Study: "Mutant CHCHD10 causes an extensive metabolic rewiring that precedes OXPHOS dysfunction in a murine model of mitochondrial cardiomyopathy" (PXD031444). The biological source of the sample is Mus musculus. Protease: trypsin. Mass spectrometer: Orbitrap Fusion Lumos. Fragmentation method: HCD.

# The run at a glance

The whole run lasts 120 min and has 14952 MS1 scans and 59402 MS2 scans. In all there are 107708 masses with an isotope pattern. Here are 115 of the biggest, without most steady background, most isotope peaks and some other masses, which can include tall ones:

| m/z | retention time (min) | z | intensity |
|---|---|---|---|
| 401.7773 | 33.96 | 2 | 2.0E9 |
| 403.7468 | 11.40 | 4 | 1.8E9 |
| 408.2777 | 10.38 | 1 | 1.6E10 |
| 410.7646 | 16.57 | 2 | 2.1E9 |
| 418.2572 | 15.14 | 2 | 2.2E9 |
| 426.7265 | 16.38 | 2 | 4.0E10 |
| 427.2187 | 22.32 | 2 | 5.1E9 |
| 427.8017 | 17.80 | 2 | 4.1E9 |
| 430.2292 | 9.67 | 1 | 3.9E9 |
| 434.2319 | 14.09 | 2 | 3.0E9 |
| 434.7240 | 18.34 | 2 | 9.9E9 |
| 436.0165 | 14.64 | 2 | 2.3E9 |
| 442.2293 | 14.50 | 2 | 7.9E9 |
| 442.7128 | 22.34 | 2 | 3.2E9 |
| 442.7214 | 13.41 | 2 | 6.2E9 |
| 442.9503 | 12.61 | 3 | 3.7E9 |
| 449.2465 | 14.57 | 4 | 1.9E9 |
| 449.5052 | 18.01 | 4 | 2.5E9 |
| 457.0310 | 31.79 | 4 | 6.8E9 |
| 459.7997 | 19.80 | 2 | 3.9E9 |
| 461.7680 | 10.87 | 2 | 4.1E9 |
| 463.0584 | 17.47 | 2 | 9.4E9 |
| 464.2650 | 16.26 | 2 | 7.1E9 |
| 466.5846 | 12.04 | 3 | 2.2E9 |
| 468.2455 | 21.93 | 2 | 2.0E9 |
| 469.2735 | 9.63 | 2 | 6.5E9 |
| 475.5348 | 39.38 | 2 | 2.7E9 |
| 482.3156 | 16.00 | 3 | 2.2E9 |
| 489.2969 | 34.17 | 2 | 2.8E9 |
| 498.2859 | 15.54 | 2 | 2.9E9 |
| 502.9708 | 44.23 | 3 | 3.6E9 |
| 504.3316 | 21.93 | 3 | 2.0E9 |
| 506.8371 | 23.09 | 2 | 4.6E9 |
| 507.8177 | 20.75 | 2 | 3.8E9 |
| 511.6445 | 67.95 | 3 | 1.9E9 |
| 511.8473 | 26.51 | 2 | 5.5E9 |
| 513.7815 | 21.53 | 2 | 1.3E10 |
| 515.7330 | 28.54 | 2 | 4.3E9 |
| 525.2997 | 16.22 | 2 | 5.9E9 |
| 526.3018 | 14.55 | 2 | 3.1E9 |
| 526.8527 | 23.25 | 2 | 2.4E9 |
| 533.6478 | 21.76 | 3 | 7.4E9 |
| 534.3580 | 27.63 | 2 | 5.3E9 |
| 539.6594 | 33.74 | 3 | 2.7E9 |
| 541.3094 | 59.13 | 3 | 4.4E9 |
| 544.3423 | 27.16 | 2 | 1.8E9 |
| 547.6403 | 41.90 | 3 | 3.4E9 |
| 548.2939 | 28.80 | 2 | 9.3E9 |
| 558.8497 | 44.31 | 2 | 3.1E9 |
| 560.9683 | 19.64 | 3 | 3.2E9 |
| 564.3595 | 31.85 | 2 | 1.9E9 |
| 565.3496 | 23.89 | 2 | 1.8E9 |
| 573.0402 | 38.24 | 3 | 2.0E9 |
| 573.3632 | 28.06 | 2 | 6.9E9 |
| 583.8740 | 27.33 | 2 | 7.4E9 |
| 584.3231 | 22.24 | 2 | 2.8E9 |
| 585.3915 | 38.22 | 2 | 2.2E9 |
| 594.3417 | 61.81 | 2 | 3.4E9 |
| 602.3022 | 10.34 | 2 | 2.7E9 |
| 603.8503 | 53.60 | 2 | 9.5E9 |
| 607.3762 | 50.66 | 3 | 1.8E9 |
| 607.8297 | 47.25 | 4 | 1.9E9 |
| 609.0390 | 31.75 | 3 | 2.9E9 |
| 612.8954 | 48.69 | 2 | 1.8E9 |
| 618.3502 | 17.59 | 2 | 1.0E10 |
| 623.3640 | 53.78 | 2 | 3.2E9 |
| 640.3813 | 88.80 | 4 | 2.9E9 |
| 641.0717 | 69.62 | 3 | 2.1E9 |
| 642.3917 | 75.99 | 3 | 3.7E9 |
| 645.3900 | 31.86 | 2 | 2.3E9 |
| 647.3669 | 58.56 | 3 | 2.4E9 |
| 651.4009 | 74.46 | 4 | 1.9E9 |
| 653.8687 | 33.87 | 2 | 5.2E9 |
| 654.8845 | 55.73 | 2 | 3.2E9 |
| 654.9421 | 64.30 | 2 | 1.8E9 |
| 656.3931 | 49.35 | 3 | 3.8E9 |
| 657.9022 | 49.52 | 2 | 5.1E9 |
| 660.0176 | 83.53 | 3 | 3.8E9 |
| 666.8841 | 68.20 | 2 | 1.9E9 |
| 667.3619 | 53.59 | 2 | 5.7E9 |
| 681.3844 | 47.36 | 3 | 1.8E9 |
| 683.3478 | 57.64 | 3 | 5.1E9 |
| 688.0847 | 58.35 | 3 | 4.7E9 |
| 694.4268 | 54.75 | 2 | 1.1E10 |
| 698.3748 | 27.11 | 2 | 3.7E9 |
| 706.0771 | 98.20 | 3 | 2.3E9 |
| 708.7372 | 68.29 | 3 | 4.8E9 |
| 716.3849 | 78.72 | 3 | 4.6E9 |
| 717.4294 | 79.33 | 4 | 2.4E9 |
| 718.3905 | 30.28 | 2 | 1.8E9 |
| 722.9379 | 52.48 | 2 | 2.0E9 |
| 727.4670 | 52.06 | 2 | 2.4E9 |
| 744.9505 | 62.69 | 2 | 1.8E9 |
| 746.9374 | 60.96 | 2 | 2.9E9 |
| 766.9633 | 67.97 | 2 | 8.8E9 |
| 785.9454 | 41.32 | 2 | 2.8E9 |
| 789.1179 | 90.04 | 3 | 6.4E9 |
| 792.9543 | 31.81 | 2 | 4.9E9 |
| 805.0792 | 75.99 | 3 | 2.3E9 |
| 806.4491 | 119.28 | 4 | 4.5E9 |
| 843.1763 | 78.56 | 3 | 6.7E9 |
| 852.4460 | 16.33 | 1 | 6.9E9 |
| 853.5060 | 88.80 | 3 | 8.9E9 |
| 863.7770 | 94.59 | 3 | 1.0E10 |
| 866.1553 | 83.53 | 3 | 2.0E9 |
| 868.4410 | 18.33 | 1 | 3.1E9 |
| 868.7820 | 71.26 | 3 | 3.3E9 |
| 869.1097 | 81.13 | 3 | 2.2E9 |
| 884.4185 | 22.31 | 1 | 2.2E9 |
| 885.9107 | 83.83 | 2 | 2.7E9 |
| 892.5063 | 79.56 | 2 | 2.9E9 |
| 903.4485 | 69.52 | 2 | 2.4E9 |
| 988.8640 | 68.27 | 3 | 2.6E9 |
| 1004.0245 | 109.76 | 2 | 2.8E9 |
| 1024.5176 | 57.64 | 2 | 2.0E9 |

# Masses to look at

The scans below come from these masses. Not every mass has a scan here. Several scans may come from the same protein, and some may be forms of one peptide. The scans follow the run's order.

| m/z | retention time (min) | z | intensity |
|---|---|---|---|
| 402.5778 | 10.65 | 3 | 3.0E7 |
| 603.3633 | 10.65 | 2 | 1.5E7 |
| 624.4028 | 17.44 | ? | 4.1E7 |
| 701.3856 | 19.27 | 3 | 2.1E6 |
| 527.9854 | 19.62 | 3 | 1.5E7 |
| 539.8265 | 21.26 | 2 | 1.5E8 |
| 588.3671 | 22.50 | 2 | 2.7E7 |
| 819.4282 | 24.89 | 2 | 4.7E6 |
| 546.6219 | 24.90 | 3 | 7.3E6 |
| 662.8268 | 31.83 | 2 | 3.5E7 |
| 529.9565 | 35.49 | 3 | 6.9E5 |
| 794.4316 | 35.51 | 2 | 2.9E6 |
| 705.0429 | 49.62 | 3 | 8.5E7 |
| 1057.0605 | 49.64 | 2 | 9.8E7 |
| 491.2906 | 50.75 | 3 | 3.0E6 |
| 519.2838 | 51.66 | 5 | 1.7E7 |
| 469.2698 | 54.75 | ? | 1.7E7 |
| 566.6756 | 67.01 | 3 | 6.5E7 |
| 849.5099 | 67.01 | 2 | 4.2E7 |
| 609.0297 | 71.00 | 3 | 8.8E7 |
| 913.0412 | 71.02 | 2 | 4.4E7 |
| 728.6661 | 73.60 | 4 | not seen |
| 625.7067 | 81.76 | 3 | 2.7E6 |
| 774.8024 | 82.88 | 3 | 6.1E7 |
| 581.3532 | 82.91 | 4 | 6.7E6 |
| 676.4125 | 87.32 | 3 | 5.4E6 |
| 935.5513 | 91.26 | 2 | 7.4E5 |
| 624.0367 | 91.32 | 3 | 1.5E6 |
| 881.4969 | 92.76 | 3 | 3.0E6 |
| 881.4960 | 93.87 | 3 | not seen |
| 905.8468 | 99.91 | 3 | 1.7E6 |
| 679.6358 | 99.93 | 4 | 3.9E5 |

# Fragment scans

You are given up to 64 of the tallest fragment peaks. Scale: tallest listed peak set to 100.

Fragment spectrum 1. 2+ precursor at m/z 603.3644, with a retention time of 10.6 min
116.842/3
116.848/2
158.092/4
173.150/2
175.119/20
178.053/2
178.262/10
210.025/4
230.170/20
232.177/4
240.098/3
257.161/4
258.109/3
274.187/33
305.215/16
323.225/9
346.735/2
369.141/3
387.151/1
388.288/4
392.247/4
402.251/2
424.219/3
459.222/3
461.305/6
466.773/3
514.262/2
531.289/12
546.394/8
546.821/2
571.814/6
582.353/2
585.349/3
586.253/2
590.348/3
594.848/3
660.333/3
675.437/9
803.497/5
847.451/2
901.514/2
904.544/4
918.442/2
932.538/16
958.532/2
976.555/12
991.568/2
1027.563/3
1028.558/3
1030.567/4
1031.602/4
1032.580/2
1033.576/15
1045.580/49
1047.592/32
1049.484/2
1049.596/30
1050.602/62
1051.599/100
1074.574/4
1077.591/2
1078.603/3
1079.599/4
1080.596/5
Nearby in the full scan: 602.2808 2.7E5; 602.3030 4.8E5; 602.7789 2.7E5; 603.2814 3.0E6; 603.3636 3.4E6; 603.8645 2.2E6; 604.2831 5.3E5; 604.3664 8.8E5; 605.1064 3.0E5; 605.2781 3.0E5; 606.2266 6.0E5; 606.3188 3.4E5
Sequence: LK(tmtpro)EQEVR, very strong, 99%
Protein: NADH dehydrogenase [ubiquinone] 1 beta subcomplex subunit 5, mitochondrial (Ndufb5, Q9CQH3)
Fragment assignments: 175.119 y1, 274.187 y2, 531.289 y4, 660.333 y5, 546.821 y6²⁺, 546.394 b2, 675.437 b3, 803.497 b4, 402.251 b4²⁺, 932.538 b5, 466.773 b5²⁺, 1031.602 b6, 158.092 y1-NH3, 257.161 y2-NH3, 514.262 y4-NH3, 904.544 a5, 594.848 precursor-NH3²⁺, 369.141 int(EQE-H2O), 387.151 int(EQE), 305.215 tag ion

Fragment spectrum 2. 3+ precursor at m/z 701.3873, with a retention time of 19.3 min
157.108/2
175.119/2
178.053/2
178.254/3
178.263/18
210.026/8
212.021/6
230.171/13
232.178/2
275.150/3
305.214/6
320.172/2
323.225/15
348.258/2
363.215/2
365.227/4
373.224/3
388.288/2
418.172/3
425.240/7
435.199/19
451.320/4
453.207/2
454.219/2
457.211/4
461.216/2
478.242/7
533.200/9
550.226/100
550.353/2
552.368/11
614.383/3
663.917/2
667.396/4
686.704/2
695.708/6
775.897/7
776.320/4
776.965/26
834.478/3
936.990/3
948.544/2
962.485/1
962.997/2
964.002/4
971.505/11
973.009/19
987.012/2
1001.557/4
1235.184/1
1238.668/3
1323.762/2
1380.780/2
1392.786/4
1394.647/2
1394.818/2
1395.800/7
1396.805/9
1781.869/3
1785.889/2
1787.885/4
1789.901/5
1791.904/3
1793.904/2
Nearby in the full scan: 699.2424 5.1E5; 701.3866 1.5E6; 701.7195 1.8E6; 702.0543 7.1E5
Sequence: RYDDPEVQK(tmtpro)DTK(tmtpro), very strong, 99%
Protein: Stress-70 protein, mitochondrial (Hspa9, P38647)
Fragment assignments: 451.320 y1, 552.368 y2, 667.396 y3, 550.353 y4²⁺, 614.383 y5²⁺, 663.917 y6²⁺, 776.965 y8²⁺, 834.478 y9²⁺, 320.172 b2, 435.199 b3, 550.226 b4, 776.320 b6, 775.897 b10²⁺, 418.172 b3-NH3, 533.200 b4-NH3, 695.708 precursor-NH3³⁺, 1001.557 int(PEVQK(tmtpro)D), 305.214 tag ion

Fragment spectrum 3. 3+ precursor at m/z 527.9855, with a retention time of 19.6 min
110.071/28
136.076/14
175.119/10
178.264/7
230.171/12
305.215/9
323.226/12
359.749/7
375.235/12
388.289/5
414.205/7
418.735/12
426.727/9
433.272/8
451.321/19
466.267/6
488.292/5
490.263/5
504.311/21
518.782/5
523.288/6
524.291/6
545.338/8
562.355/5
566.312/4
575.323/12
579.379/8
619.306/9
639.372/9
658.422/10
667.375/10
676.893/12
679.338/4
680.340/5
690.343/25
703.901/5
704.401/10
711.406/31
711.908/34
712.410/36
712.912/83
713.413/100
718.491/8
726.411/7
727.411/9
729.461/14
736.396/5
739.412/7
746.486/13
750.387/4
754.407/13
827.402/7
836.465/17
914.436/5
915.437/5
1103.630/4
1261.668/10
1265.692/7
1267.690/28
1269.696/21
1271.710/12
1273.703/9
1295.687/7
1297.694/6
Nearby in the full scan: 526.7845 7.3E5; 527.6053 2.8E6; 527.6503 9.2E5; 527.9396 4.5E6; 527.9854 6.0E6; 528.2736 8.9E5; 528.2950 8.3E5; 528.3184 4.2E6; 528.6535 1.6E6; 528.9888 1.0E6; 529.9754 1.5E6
Sequence: (tmtpro)-RTIAPC(cam)QK(tmtpro), strong, 90%
Protein: Stress-70 protein, mitochondrial (Hspa9, P38647)
Fragment assignments: 451.321 y1, 579.379 y2, 739.412 y3, 836.465 y4, 418.735 y4²⁺, 746.486 b4, 566.312 b7²⁺, 1103.630 y7-H2O, 545.338 b2-NH3, 658.422 b3-NH3, 729.461 b4-NH3, 718.491 a4, 305.215 tag ion
Another precursor seems to contribute: (tmtpro)-GAAYSHAEDSIR (3+, m/z 527.61): 175.119 y1, 375.235 y3, 433.272 b2, 490.263 y4, 504.311 b3, 619.306 y5, 667.375 b4, 690.343 y6, 754.407 b5, 827.402 y7, 914.436 y8

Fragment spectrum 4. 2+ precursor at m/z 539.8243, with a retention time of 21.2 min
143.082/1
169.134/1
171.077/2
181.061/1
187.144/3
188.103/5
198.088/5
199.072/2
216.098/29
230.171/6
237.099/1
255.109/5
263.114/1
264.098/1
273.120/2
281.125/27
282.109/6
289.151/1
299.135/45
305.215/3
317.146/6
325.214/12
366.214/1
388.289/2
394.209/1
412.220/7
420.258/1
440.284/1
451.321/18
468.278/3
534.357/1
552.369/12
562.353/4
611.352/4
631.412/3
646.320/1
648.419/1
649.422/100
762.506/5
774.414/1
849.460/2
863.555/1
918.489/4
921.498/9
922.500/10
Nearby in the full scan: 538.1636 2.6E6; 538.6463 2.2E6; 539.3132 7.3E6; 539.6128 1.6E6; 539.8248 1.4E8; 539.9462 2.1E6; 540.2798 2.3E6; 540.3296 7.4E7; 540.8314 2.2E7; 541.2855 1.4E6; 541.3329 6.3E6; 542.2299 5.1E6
Sequence: NTTIPTK(tmtpro), very strong, 99%
Protein: Stress-70 protein, mitochondrial (Hspa9, P38647) (or a close relative)
Fragment assignments: 451.321 y1, 552.369 y2, 649.422 y3, 762.506 y4, 863.555 y5, 216.098 b2, 317.146 b3, 534.357 y2-H2O, 631.412 y3-H2O, 198.088 b2-H2O, 199.072 b2-NH3, 299.135 b3-H2O, 412.220 b4-H2O, 188.103 a2, 289.151 a3, 305.215 tag ion

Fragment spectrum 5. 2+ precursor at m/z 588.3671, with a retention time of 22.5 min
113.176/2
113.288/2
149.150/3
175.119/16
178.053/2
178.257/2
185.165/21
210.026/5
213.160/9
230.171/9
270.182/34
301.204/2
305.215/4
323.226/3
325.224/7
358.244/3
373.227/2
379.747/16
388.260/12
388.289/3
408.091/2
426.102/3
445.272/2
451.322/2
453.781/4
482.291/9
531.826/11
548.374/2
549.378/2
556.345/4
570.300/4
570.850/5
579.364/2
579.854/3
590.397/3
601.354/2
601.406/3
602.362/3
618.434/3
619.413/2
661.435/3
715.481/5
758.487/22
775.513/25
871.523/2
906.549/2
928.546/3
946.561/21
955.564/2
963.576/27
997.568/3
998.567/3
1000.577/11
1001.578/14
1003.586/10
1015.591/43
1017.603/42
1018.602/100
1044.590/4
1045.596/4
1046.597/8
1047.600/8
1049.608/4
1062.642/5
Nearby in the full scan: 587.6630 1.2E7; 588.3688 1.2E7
Sequence: LVGMPAK(tmtpro)R, very strong, 98%
Protein: Stress-70 protein, mitochondrial (Hspa9, P38647)
Fragment assignments: 175.119 y1, 775.513 y4, 388.260 y4²⁺, 906.549 y5, 453.781 y5²⁺, 963.576 y6, 482.291 y6²⁺, 1062.642 y7, 531.826 y7²⁺, 213.160 b2, 270.182 b3, 590.397 y2-NH3, 661.435 y3-NH3, 758.487 y4-NH3, 379.747 y4-NH3²⁺, 445.272 y5-NH3²⁺, 185.165 a2, 579.364 precursor-H2O²⁺, 579.854 precursor-NH3²⁺, 305.215 tag ion

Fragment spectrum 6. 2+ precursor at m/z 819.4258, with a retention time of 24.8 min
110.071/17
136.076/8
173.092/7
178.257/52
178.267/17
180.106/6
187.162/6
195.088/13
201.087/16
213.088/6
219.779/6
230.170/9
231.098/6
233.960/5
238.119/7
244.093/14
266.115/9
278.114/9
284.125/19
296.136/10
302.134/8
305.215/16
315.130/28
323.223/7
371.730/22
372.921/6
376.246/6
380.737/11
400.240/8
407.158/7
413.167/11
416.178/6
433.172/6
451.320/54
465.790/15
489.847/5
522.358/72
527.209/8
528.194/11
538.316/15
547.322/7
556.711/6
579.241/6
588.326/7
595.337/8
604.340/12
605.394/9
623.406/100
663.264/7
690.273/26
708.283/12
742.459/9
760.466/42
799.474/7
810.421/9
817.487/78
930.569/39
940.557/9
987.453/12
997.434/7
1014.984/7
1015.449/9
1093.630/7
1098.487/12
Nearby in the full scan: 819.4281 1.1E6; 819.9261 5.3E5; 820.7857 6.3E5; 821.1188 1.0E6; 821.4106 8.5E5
Sequence: ETAENYLGHTAK(tmtpro), very strong, 99%
Protein: Stress-70 protein, mitochondrial (Hspa9, P38647)
Fragment assignments: 451.320 y1, 522.358 y2, 623.406 y3, 760.466 y4, 817.487 y5, 930.569 y6, 465.790 y6²⁺, 1093.630 y7, 547.322 y7²⁺, 604.340 y8²⁺, 231.098 b2, 302.134 b3, 708.283 b6, 1015.449 b9, 605.394 y3-H2O, 742.459 y4-H2O, 799.474 y5-H2O, 538.316 y7-H2O²⁺, 595.337 y8-H2O²⁺, 213.088 b2-H2O, 284.125 b3-H2O, 413.167 b4-H2O, 527.209 b5-H2O, 528.194 b5-NH3, 690.273 b6-H2O, 997.434 b9-H2O, 1098.487 b10-H2O, 987.453 a9, 810.421 precursor-H2O²⁺, 173.092 int(TA), 195.088 int(GH), 201.087 int(AE), 244.093 int(EN), 278.114 int(NY), 296.136 int(GHT), 315.130 int(AEN), 407.158 int(ENY), 416.178 int(TAEN), 110.071 Imm-H, 136.076 Imm-Y, 305.215 tag ion

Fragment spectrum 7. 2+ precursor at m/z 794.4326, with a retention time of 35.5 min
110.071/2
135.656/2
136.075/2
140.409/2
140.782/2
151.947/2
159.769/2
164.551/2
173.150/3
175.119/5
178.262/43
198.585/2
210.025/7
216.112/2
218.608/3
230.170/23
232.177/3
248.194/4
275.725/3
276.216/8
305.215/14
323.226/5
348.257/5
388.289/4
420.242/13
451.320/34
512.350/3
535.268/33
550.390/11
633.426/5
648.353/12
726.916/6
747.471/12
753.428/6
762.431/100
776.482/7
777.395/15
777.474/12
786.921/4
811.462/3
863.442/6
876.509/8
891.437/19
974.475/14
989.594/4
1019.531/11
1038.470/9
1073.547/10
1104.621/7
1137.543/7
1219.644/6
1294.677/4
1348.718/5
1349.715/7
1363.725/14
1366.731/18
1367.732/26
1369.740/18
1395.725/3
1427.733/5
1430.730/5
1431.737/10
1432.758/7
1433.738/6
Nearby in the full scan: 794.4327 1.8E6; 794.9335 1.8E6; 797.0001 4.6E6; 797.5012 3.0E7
Sequence: (tmtpro)-DDIENM(ox)VK(tmtpro), very strong, 99%
Protein: Stress-70 protein, mitochondrial (Hspa9, P38647)
Fragment assignments: 451.320 y1, 550.390 y2, 811.462 y4, 420.242 b1, 535.268 b2, 648.353 b3, 777.395 b4, 891.437 b5, 1038.470 b6, 1137.543 b7, 633.426 y3-CH4SO, 747.471 y4-CH4SO, 876.509 y5-CH4SO, 989.594 y6-CH4SO, 1104.621 y7-CH4SO, 974.475 b6-CH4SO, 1073.547 b7-CH4SO, 863.442 a5, 762.431 precursor-CH4SO²⁺, 305.215 tag ion

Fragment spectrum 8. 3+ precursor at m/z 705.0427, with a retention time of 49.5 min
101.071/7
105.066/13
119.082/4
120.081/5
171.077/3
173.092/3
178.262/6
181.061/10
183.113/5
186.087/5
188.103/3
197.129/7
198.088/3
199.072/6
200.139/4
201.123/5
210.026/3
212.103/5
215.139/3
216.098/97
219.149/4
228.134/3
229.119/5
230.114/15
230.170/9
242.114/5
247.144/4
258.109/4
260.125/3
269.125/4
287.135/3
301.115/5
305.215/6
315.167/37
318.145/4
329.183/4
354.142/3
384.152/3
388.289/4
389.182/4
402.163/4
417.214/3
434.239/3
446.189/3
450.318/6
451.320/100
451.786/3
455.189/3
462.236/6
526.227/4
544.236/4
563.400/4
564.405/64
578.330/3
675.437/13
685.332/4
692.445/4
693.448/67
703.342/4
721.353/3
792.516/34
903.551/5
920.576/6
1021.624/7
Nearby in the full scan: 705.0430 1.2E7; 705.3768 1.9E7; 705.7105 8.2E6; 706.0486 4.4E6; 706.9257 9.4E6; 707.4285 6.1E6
Sequence: SQVFSTAADGQTQVEIK(tmtpro), very strong, 99%
Protein: Stress-70 protein, mitochondrial (Hspa9, P38647)
Fragment assignments: 451.320 y1, 564.405 y2, 693.448 y3, 792.516 y4, 920.576 y5, 1021.624 y6, 216.098 b2, 315.167 b3, 462.236 b4, 721.353 b7, 675.437 y3-H2O, 903.551 y5-NH3, 451.786 y5-H2O²⁺, 198.088 b2-H2O, 199.072 b2-NH3, 703.342 b7-H2O, 188.103 a2, 434.239 a4, 173.092 int(TA), 186.087 int(GQ), 200.139 int(QV-CO), 201.123 int(VE-CO), 212.103 int(QT-H2O), 219.149 int(VF-CO), 228.134 int(QV), 229.119 int(VE), 230.114 int(QT), 242.114 int(STA-H2O), 247.144 int(VF), 258.109 int(AAD), 260.125 int(STA), 269.125 int(GQT-H2O), 287.135 int(GQT), 301.115 int(DGQ), 329.183 int(TQV), 402.163 int(DGQT), 101.071 Imm-Q, 120.081 Imm-F, 305.215 tag ion

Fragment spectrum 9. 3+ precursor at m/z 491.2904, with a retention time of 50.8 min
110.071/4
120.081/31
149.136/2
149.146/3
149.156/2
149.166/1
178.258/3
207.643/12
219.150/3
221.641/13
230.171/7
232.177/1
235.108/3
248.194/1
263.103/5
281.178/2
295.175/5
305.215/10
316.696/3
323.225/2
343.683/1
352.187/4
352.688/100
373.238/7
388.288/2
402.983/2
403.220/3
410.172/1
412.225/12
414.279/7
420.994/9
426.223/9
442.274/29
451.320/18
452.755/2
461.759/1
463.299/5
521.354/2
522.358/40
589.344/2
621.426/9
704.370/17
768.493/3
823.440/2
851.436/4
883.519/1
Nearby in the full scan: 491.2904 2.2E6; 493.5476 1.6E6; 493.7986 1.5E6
Sequence: (tmtpro)-HFDFVAK(tmtpro), very strong, 99%
Protein: cGMP-inhibited 3',5'-cyclic phosphodiesterase 3A (Pde3a, Q9Z0X4)
Fragment assignments: 451.320 y1, 522.358 y2, 621.426 y3, 768.493 y4, 883.519 y5, 442.274 b1, 221.641 b1²⁺, 589.344 b2, 295.175 b2²⁺, 704.370 b3, 352.688 b3²⁺, 851.436 b4, 426.223 b4²⁺, 343.683 b3-H2O²⁺, 414.279 a1, 823.440 a4, 235.108 int(FD-CO), 263.103 int(FD), 410.172 int(FDF), 110.071 Imm-H, 120.081 Imm-F, 305.215 tag ion

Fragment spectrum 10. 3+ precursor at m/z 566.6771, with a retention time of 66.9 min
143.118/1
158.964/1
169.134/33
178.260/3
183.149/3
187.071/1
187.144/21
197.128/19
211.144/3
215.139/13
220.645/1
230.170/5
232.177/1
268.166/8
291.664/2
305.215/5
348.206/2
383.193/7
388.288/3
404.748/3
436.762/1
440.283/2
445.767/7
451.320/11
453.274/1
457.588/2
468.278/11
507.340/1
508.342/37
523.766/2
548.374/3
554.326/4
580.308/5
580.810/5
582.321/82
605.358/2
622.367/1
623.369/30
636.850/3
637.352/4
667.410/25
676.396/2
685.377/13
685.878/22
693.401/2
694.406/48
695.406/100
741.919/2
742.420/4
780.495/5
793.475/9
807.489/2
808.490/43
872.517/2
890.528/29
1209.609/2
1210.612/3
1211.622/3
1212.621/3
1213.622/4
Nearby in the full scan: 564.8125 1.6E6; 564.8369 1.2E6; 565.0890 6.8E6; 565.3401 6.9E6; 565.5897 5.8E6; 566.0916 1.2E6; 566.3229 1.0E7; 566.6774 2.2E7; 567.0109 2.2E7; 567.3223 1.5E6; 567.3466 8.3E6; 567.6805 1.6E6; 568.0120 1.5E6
Sequence: (tmtpro)-YNILPVADGK(tmtpro), very strong, 99%
Protein: Pregnancy zone protein (Pzp, Q61838)
Fragment assignments: 451.320 y1, 508.342 y2, 623.369 y3, 694.406 y4, 793.475 y5, 890.528 y6, 445.767 y6²⁺, 468.278 b1, 582.321 b2, 695.406 b3, 808.490 b4, 605.358 y3-H2O, 676.396 y4-H2O, 872.517 y6-H2O, 436.762 y6-H2O²⁺, 440.283 a1, 554.326 a2, 667.410 a3, 780.495 a4, 169.134 int(PV-CO), 183.149 int(LP-CO), 187.071 int(AD), 197.128 int(PV), 211.144 int(LP), 268.166 int(PVA), 383.193 int(PVAD), 305.215 tag ion

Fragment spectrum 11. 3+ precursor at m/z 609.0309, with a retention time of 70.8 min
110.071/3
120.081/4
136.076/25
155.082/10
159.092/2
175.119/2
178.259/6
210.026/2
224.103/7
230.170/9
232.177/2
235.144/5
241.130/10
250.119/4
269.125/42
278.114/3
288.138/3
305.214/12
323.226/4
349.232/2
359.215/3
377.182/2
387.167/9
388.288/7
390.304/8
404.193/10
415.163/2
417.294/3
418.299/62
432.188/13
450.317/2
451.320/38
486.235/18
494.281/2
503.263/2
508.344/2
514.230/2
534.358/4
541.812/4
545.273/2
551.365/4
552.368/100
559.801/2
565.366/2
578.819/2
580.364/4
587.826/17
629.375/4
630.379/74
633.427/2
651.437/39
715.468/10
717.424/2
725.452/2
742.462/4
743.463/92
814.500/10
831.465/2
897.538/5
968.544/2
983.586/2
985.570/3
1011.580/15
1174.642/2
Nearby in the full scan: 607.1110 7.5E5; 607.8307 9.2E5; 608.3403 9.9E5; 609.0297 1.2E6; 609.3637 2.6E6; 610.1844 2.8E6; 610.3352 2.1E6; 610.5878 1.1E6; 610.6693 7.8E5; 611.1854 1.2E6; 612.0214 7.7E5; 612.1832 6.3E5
Sequence: (tmtpro)-LPDLPGNYVTK(tmtpro), very strong, 99%
Protein: Pregnancy zone protein (Pzp, Q61838)
Fragment assignments: 451.320 y1, 552.368 y2, 651.437 y3, 814.500 y4, 985.570 y6, 541.812 y7²⁺, 418.299 b1, 630.379 b3, 743.463 b4, 897.538 b6, 1011.580 b7, 1174.642 b8, 534.358 y2-H2O, 633.427 y3-H2O, 968.544 y6-NH3, 725.452 b4-H2O, 390.304 a1, 715.468 a4, 983.586 a7, 155.082 int(PG), 250.119 int(NY-CO), 269.125 int(PGN), 278.114 int(NY), 377.182 int(NYV), 432.188 int(PGNY), 136.076 Imm-Y, 305.214 tag ion

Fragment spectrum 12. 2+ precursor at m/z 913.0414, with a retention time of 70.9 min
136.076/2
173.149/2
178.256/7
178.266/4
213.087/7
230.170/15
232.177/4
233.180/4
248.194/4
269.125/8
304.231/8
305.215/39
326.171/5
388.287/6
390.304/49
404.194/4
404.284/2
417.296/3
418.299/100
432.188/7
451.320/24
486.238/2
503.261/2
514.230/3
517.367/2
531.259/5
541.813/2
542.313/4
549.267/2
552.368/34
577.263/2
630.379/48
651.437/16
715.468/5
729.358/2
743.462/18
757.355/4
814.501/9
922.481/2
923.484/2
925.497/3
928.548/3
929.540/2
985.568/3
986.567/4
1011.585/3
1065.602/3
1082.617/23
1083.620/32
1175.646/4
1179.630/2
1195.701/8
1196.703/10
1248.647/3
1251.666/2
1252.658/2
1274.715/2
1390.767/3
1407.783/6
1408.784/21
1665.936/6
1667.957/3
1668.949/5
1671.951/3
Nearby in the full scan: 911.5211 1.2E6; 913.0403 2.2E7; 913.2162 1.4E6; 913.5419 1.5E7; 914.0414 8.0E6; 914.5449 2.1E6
Same neutral mass as scan 11, in a different charge state and at about the same time. Recurring here: scan 11's b4, b7, y1, y2, y3, y4, y6 and y7²⁺.
Sequence: (tmtpro)-LPDLPGNYVTK(tmtpro), very strong, 99%
Protein: Pregnancy zone protein (Pzp, Q61838)
Fragment assignments: 451.320 y1, 552.368 y2, 651.437 y3, 814.501 y4, 928.548 y5, 985.568 y6, 1082.617 y7, 541.813 y7²⁺, 1195.701 y8, 1407.783 y10, 418.299 b1, 630.379 b3, 743.462 b4, 1011.585 b7, 1390.767 y10-NH3, 390.304 a1, 715.468 a4, 213.087 int(PD), 269.125 int(PGN), 326.171 int(PDL), 432.188 int(PGNY), 531.259 int(PGNYV), 136.076 Imm-Y, 305.215 tag ion, 1196.703 y8 iso1

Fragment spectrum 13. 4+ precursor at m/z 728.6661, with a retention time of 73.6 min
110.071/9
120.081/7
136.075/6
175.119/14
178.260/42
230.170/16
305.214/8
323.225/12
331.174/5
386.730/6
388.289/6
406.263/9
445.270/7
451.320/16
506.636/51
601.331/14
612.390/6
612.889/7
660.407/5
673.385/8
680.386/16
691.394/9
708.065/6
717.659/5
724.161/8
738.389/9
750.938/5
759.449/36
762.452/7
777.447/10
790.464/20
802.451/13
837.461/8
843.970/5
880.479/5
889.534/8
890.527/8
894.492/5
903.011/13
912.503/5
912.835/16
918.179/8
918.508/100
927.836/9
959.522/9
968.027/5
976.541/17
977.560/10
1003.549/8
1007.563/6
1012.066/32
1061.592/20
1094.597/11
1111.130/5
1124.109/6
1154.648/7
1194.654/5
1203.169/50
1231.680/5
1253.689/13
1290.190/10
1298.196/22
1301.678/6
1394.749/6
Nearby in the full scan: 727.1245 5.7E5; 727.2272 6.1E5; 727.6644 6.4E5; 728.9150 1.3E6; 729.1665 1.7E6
Sequence: (tmtpro)-TTPSVVAFTADGERLVGMPAK(tmtpro)R, very strong, 99%
Protein: Stress-70 protein, mitochondrial (Hspa9, P38647)
Fragment assignments: 175.119 y1, 759.449 y11²⁺, 506.636 y11³⁺, 903.011 y14²⁺, 976.541 y15²⁺, 1012.066 y16²⁺, 1061.592 y17²⁺, 708.065 y17³⁺, 1111.130 y18²⁺, 1154.648 y19²⁺, 1203.169 y20²⁺, 802.451 y20³⁺, 1253.689 y21²⁺, 406.263 b1, 691.394 b4, 790.464 b5, 889.534 b6, 1394.749 b11, 1003.549 b17²⁺, 445.270 y5-NH3²⁺, 750.938 y11-NH3²⁺, 843.970 y13-NH3²⁺, 894.492 y14-NH3²⁺, 968.027 y15-NH3²⁺, 1194.654 y20-NH3²⁺, 673.385 b4-H2O, 724.161 precursor-H2O⁴⁺, 601.331 int(PSVVAF), 120.081 Imm-F, 305.214 tag ion

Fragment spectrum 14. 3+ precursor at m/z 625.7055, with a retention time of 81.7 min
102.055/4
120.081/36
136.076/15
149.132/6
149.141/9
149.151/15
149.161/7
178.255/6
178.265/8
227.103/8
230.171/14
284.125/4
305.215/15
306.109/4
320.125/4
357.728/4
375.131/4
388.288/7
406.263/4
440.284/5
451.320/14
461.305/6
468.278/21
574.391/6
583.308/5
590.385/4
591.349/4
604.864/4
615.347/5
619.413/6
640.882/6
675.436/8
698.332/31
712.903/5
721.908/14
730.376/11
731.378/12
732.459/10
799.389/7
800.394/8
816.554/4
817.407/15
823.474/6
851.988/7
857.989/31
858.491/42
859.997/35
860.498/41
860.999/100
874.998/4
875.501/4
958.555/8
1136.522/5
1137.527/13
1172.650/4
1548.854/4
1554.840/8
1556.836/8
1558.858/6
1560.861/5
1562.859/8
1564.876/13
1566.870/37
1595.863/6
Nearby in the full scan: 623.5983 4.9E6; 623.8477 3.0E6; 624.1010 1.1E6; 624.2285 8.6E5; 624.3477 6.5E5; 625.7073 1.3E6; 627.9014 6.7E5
Sequence: unknown

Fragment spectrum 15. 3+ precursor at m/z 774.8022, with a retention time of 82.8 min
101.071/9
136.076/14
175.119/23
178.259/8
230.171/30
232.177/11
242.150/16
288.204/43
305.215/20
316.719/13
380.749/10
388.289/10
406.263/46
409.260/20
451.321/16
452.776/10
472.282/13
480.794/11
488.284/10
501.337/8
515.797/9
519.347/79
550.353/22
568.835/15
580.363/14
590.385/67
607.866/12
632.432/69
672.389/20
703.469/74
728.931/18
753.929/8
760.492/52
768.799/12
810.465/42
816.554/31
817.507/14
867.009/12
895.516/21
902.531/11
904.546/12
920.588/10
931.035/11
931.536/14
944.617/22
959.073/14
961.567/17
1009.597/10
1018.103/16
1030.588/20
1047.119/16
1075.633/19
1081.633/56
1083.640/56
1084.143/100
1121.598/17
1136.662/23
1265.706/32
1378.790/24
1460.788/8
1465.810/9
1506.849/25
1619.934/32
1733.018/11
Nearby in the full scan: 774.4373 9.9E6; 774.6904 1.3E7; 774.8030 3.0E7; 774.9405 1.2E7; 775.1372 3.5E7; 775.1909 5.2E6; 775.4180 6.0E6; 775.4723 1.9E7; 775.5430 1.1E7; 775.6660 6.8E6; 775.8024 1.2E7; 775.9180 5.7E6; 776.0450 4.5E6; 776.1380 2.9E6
Sequence: (tmtpro)-TLAILQIESEK(tmtpro)AELR, very strong, 99%
Protein: NADH dehydrogenase [ubiquinone] 1 beta subcomplex subunit 5, mitochondrial (Ndufb5, Q9CQH3)
Fragment assignments: 175.119 y1, 288.204 y2, 488.284 y4, 920.588 y5, 1136.662 y7, 568.835 y7²⁺, 1265.706 y8, 1378.790 y9, 1506.849 y10, 753.929 y10²⁺, 1619.934 y11, 810.465 y11²⁺, 1733.018 y12, 867.009 y12²⁺, 902.531 y13²⁺, 959.073 y14²⁺, 406.263 b1, 519.347 b2, 590.385 b3, 703.469 b4, 816.554 b5, 944.617 b6, 1018.103 b13²⁺, 501.337 b2-H2O, 1009.597 b13-NH3²⁺, 768.799 precursor-H2O³⁺, 242.150 int(LQ), 101.071 Imm-Q, 305.215 tag ion

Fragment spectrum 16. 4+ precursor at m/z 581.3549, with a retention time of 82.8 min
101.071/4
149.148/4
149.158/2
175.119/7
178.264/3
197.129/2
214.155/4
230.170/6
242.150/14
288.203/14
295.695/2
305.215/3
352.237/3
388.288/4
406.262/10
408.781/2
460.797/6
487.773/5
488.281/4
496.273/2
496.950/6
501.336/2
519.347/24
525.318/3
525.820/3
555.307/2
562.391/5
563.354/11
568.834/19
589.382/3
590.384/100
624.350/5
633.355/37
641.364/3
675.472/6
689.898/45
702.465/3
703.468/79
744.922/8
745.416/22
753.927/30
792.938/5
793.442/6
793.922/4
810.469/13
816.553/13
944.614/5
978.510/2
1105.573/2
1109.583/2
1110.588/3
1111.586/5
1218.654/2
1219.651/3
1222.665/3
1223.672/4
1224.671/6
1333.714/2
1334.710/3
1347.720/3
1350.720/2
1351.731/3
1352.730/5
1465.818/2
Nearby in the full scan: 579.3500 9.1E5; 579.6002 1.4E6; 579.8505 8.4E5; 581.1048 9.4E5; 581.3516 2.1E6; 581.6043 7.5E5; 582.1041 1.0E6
The same neutral mass as scan 15, in a different charge state and at about the same time. Recurring here: that scan's b5, b6, y1, y2, y4, y7²⁺, y10²⁺ and y11²⁺.
Sequence: (tmtpro)-TLAILQIESEK(tmtpro)AELR, very strong, 99%
Protein: NADH dehydrogenase [ubiquinone] 1 beta subcomplex subunit 5, mitochondrial (Ndufb5, Q9CQH3)
Fragment assignments: 175.119 y1, 288.203 y2, 488.281 y4, 460.797 y5²⁺, 525.318 y6²⁺, 568.834 y7²⁺, 633.355 y8²⁺, 689.898 y9²⁺, 753.927 y10²⁺, 810.469 y11²⁺, 406.262 b1, 519.347 b2, 590.384 b3, 703.468 b4, 816.553 b5, 944.614 b6, 624.350 y8-H2O²⁺, 744.922 y10-H2O²⁺, 745.416 y10-NH3²⁺, 501.336 b2-H2O, 562.391 a3, 675.472 a4, 214.155 int(LQ-CO), 242.150 int(LQ), 101.071 Imm-Q, 305.215 tag ion, 525.820 y6²⁺ iso1

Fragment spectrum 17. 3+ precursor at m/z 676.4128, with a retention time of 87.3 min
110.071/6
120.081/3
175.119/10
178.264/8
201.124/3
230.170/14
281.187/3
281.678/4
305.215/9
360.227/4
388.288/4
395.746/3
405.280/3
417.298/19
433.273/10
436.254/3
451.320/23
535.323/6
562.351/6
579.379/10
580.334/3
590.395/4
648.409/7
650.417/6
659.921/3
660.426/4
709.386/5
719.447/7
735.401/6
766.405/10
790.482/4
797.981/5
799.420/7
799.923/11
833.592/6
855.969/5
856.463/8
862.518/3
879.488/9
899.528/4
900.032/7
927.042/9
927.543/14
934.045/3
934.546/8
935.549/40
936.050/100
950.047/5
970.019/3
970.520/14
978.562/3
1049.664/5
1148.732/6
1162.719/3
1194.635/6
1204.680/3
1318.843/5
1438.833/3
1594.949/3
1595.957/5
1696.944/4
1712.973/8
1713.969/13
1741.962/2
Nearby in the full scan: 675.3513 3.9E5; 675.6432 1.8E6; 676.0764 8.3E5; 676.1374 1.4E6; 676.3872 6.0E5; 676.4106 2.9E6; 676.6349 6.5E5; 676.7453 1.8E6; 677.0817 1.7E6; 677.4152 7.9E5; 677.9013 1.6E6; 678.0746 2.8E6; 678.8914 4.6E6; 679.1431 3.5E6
Sequence: (tmtpro)-QFEGIVTDLIK(tmtpro)R, very strong, 99%
Protein: Stress-70 protein, mitochondrial (Hspa9, P38647)
Fragment assignments: 175.119 y1, 833.592 y4, 417.298 y4²⁺, 1049.664 y6, 1148.732 y7, 1318.843 y9, 659.921 y9²⁺, 1594.949 y11, 797.981 y11²⁺, 433.273 b1, 580.334 b2, 709.386 b3, 766.405 b4, 879.488 b5, 978.562 b6, 1194.635 b8, 590.395 y2-NH3, 405.280 a1, 120.081 Imm-F, 305.215 tag ion, 660.426 y9²⁺ iso1, 1595.957 y11 iso1

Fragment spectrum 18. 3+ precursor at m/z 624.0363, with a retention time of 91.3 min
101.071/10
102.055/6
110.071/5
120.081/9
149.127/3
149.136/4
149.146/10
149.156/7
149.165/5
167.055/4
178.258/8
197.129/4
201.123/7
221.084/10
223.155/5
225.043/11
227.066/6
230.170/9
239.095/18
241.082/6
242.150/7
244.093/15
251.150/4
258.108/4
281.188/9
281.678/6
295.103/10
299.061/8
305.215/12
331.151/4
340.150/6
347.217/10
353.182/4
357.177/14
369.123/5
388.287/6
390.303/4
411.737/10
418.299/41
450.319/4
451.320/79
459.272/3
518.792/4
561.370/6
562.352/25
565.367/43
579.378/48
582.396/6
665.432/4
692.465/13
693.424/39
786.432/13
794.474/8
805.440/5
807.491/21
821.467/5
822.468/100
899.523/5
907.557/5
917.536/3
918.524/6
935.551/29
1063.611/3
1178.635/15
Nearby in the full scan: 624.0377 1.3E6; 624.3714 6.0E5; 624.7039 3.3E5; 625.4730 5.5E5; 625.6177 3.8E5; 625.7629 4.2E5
Sequence: (tmtpro)-LFQELQDLQK(tmtpro), very strong, 99%
Protein: Rho guanine nucleotide exchange factor 10-like protein (Arhgef10l, A2AWP8)
Fragment assignments: 451.320 y1, 579.378 y2, 692.465 y3, 807.491 y4, 418.299 b1, 565.367 b2, 693.424 b3, 822.468 b4, 935.551 b5, 1063.611 b6, 1178.635 b7, 561.370 y2-H2O, 562.352 y2-NH3, 281.678 y2-NH3²⁺, 459.272 y5-H2O²⁺, 805.440 b4-NH3, 917.536 b5-H2O, 918.524 b5-NH3, 390.303 a1, 665.432 a3, 794.474 a4, 907.557 a5, 242.150 int(LQ), 244.093 int(QD), 258.108 int(QE), 357.177 int(LQD), 101.071 Imm-Q, 102.055 Imm-E, 120.081 Imm-F, 305.215 tag ion

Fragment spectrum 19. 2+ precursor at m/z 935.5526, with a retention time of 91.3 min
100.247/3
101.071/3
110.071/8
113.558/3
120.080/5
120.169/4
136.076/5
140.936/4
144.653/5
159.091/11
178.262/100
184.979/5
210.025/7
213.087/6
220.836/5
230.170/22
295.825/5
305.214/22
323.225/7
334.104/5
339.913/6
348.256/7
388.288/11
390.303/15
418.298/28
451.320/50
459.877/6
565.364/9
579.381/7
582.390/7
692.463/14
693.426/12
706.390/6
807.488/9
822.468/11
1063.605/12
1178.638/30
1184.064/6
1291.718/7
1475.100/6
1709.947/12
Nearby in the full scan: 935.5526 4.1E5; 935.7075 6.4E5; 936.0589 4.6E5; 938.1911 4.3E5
Same neutral mass as scan 18, at another charge and at about the same time. Recurring here: that scan's b3, b4, b6, b7, y1, y2, y3 and y4.
Sequence: (tmtpro)-LFQELQDLQK(tmtpro), very strong, 99%
Protein: Rho guanine nucleotide exchange factor 10-like protein (Arhgef10l, A2AWP8)
Fragment assignments: 451.320 y1, 579.381 y2, 692.463 y3, 807.488 y4, 418.298 b1, 565.364 b2, 693.426 b3, 822.468 b4, 1063.605 b6, 1178.638 b7, 1291.718 b8, 390.303 a1, 101.071 Imm-Q, 120.080 Imm-F, 305.214 tag ion

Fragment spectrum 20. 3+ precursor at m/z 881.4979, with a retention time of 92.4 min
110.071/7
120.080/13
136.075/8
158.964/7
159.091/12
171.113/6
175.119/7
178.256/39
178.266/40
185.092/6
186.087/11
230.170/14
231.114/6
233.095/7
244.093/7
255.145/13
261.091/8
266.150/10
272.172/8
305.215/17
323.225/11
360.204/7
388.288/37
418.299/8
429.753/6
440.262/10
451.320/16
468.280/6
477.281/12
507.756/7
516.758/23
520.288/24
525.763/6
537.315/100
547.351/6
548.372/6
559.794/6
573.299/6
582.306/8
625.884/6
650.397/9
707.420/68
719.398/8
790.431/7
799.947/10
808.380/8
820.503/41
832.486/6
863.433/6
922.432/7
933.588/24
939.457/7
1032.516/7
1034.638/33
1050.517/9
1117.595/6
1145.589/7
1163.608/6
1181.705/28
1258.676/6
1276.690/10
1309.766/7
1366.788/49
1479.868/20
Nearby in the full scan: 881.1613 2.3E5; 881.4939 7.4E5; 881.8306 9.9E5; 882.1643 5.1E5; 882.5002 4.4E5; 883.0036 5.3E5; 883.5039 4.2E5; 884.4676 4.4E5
Sequence: EMAGDNK(tmtpro)LLGQFTLIGIPPAPR, very strong, 99%
Protein: Stress-70 protein, mitochondrial (Hspa9, P38647)
Fragment assignments: 175.119 y1, 272.172 y2, 440.262 y4, 537.315 y5, 650.397 y6, 707.420 y7, 820.503 y8, 933.588 y9, 1034.638 y10, 1181.705 y11, 1309.766 y12, 1366.788 y13, 1479.868 y14, 261.091 b2, 1050.517 b7, 525.763 b7²⁺, 1163.608 b8, 582.306 b8²⁺, 1276.690 b9, 255.145 y2-NH3, 520.288 y5-NH3, 1032.516 b7-H2O, 516.758 b7-H2O²⁺, 1145.589 b8-H2O, 573.299 b8-H2O²⁺, 1258.676 b9-H2O, 233.095 a2, 171.113 int(LG), 186.087 int(GQ), 244.093 int(AGD), 266.150 int(PPA), 547.351 int(NK(tmtpro)), 719.398 int(GDNK(tmtpro)), 120.080 Imm-F, 305.215 tag ion

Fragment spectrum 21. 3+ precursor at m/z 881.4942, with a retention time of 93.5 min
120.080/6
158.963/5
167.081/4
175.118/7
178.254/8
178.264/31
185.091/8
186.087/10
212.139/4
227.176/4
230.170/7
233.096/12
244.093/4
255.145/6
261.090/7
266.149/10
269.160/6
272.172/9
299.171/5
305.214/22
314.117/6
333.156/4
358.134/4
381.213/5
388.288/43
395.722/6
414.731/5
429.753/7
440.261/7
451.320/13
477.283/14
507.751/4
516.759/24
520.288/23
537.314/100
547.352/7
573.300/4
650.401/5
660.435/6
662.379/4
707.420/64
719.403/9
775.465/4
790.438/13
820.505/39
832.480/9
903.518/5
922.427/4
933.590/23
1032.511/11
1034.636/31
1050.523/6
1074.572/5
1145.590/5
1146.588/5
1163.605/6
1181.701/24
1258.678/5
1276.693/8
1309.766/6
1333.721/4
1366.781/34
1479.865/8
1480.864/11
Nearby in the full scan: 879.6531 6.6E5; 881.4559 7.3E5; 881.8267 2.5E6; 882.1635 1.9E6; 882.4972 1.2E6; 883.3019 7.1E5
Same precursor as scan 20. Shared peaks include scan 20's y7, y8, y9, y10, y11, y12, y13 and y14.
Sequence: EMAGDNK(tmtpro)LLGQFTLIGIPPAPR, very strong, 99%
Protein: Stress-70 protein, mitochondrial (Hspa9, P38647)
Fragment assignments: 175.118 y1, 272.172 y2, 440.261 y4, 537.314 y5, 269.160 y5²⁺, 650.401 y6, 707.420 y7, 820.505 y8, 933.590 y9, 1034.636 y10, 1181.701 y11, 1309.766 y12, 1366.781 y13, 1479.865 y14, 261.090 b2, 1050.523 b7, 1163.605 b8, 1276.693 b9, 1333.721 b10, 255.145 y2-NH3, 520.288 y5-NH3, 314.117 b3-H2O, 1032.511 b7-H2O, 516.759 b7-H2O²⁺, 1145.590 b8-H2O, 1146.588 b8-NH3, 573.300 b8-H2O²⁺, 1258.678 b9-H2O, 233.096 a2, 186.087 int(GQ), 227.176 int(LL), 244.093 int(AGD), 266.149 int(PPA), 299.171 int(LGQ), 333.156 int(GQF), 358.134 int(AGDN), 547.352 int(NK(tmtpro)), 660.435 int(NK(tmtpro)L), 662.379 int(DNK(tmtpro)), 719.403 int(GDNK(tmtpro)), 775.465 int(DNK(tmtpro)L), 120.080 Imm-F, 305.214 tag ion, 1480.864 y14 iso1

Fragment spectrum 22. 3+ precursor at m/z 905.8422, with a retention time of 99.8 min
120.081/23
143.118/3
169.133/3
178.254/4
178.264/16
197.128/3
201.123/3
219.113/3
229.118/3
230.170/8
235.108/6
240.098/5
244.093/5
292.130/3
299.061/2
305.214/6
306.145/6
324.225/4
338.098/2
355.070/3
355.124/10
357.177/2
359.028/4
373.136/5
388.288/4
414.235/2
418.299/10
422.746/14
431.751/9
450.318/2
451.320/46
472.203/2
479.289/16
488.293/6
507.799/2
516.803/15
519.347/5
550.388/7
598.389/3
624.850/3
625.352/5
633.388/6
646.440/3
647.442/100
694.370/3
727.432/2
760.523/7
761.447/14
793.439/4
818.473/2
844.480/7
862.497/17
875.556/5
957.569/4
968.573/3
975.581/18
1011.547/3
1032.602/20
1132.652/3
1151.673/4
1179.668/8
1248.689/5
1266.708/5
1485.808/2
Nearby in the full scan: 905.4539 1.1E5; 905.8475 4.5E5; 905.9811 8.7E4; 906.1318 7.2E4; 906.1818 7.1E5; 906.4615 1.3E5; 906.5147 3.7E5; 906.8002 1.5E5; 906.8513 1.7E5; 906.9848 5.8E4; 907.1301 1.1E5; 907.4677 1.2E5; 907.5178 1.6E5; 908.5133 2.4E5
Sequence: (tmtpro)-LTNQTLGFSFAVEQDIPVK(tmtpro), strong, 90%
Protein: Pregnancy zone protein (Pzp, Q61838)
Fragment assignments: 451.320 y1, 550.388 y2, 647.442 y3, 324.225 y3²⁺, 760.523 y4, 875.556 y5, 1132.652 y7, 418.299 b1, 519.347 b2, 633.388 b3, 761.447 b4, 862.497 b5, 975.581 b6, 1032.602 b7, 1179.668 b8, 1266.708 b9, 844.480 b5-H2O, 957.569 b6-H2O, 1248.689 b9-H2O, 1151.673 a8, 169.133 int(PV-CO), 197.128 int(PV), 201.123 int(VE-CO), 219.113 int(FA), 229.118 int(VE), 235.108 int(FS), 244.093 int(QD), 292.130 int(GFS), 306.145 int(SFA), 355.124 int(EQD-H2O), 357.177 int(VEQ), 373.136 int(EQD), 472.203 int(VEQD), 120.081 Imm-F, 305.214 tag ion

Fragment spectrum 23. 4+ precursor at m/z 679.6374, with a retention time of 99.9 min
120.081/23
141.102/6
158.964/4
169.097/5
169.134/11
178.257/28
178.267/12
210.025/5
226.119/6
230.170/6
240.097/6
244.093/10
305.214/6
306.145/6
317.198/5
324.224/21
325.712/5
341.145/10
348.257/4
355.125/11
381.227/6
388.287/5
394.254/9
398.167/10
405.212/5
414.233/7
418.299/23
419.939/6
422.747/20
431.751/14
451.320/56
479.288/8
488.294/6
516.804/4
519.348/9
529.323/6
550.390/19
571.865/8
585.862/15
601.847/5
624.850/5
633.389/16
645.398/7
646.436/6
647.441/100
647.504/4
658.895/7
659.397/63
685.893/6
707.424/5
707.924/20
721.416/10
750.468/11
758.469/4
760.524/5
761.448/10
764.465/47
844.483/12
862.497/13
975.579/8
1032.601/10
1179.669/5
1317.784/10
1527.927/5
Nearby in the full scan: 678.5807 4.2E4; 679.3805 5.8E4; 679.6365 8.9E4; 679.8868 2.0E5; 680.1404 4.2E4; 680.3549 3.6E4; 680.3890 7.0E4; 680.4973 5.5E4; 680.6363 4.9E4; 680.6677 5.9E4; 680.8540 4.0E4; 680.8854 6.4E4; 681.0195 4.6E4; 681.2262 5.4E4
Same neutral mass as scan 22, in a different charge state and at about the same time. The peaks in common include scan 22's b6, b7, b8, y1, y2, y3, y3²⁺ and y4.
Sequence: (tmtpro)-LTNQTLGFSFAVEQDIPVK(tmtpro), very strong, 99%
Protein: Pregnancy zone protein (Pzp, Q61838)
Fragment assignments: 451.320 y1, 550.390 y2, 647.441 y3, 324.224 y3²⁺, 760.524 y4, 418.299 b1, 519.348 b2, 633.389 b3, 761.448 b4, 862.497 b5, 975.579 b6, 1032.601 b7, 1179.669 b8, 844.483 b5-H2O, 244.093 int(QD), 306.145 int(SFA), 405.212 int(LGFS), 120.081 Imm-F, 305.214 tag ion

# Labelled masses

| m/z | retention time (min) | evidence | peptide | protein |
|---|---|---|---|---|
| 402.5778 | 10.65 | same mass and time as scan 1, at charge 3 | LK(tmtpro)EQEVR | Ndufb5 |
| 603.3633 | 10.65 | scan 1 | LK(tmtpro)EQEVR | Ndufb5 |
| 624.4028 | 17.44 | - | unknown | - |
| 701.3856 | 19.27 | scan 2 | RYDDPEVQK(tmtpro)DTK(tmtpro) | Hspa9 |
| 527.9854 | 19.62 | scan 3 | (tmtpro)-RTIAPC(cam)QK(tmtpro) | Hspa9 |
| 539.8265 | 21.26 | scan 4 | NTTIPTK(tmtpro) | Hspa9 (or a close relative) |
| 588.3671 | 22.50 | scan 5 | LVGMPAK(tmtpro)R | Hspa9 |
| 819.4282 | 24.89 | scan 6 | ETAENYLGHTAK(tmtpro) | Hspa9 |
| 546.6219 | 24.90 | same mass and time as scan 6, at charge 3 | ETAENYLGHTAK(tmtpro) | Hspa9 |
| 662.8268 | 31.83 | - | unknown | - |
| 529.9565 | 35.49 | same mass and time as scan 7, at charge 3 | (tmtpro)-DDIENM(ox)VK(tmtpro) | Hspa9 |
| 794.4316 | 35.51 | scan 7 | (tmtpro)-DDIENM(ox)VK(tmtpro) | Hspa9 |
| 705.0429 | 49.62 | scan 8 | SQVFSTAADGQTQVEIK(tmtpro) | Hspa9 |
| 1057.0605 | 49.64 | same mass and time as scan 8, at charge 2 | SQVFSTAADGQTQVEIK(tmtpro) | Hspa9 |
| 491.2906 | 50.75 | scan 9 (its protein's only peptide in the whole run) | (tmtpro)-HFDFVAK(tmtpro) | Pde3a (rests on one peptide) |
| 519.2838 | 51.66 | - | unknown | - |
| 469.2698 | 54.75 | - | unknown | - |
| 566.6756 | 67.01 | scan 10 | (tmtpro)-YNILPVADGK(tmtpro) | Pzp |
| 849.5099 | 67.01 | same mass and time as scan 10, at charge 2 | (tmtpro)-YNILPVADGK(tmtpro) | Pzp |
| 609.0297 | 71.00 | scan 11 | (tmtpro)-LPDLPGNYVTK(tmtpro) | Pzp |
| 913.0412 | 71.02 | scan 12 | (tmtpro)-LPDLPGNYVTK(tmtpro) | Pzp |
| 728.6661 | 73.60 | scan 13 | (tmtpro)-TTPSVVAFTADGERLVGMPAK(tmtpro)R | Hspa9 |
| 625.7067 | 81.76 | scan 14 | unknown | - |
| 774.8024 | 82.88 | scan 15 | (tmtpro)-TLAILQIESEK(tmtpro)AELR | Ndufb5 |
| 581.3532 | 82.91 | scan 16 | (tmtpro)-TLAILQIESEK(tmtpro)AELR | Ndufb5 |
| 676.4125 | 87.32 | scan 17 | (tmtpro)-QFEGIVTDLIK(tmtpro)R | Hspa9 |
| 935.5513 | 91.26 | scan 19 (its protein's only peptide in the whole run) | (tmtpro)-LFQELQDLQK(tmtpro) | Arhgef10l (rests on one peptide) |
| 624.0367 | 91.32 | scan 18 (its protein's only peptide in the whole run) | (tmtpro)-LFQELQDLQK(tmtpro) | Arhgef10l (rests on one peptide) |
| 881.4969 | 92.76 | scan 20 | EMAGDNK(tmtpro)LLGQFTLIGIPPAPR | Hspa9 |
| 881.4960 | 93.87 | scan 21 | EMAGDNK(tmtpro)LLGQFTLIGIPPAPR | Hspa9 |
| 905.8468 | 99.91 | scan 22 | (tmtpro)-LTNQTLGFSFAVEQDIPVK(tmtpro) | Pzp |
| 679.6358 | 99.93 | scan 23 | (tmtpro)-LTNQTLGFSFAVEQDIPVK(tmtpro) | Pzp |

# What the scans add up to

- Scans 1, 15 and 16: 2 peptides of NADH dehydrogenase [ubiquinone] 1 beta subcomplex subunit 5, mitochondrial (Ndufb5, Q9CQH3). These scans cover residues 136-157 of its 189 residues.
- Scans 2, 3, 4, 5, 6, 7, 8, 13, 17, 20 and 21: 10 peptides of Stress-70 protein, mitochondrial (Hspa9, P38647). These scans cover residues 86-107, 127-138, 176-187, 350-368, 461-467, 469-485, 492-513 and 556-563 of its 679 residues. 1 of the peptides could also come from a close relative.
- Scans 10, 11, 12, 22 and 23: 3 peptides of Pregnancy zone protein (Pzp, Q61838). These scans cover residues 1323-1333, 1348-1357 and 1441-1459 of its 1495 residues.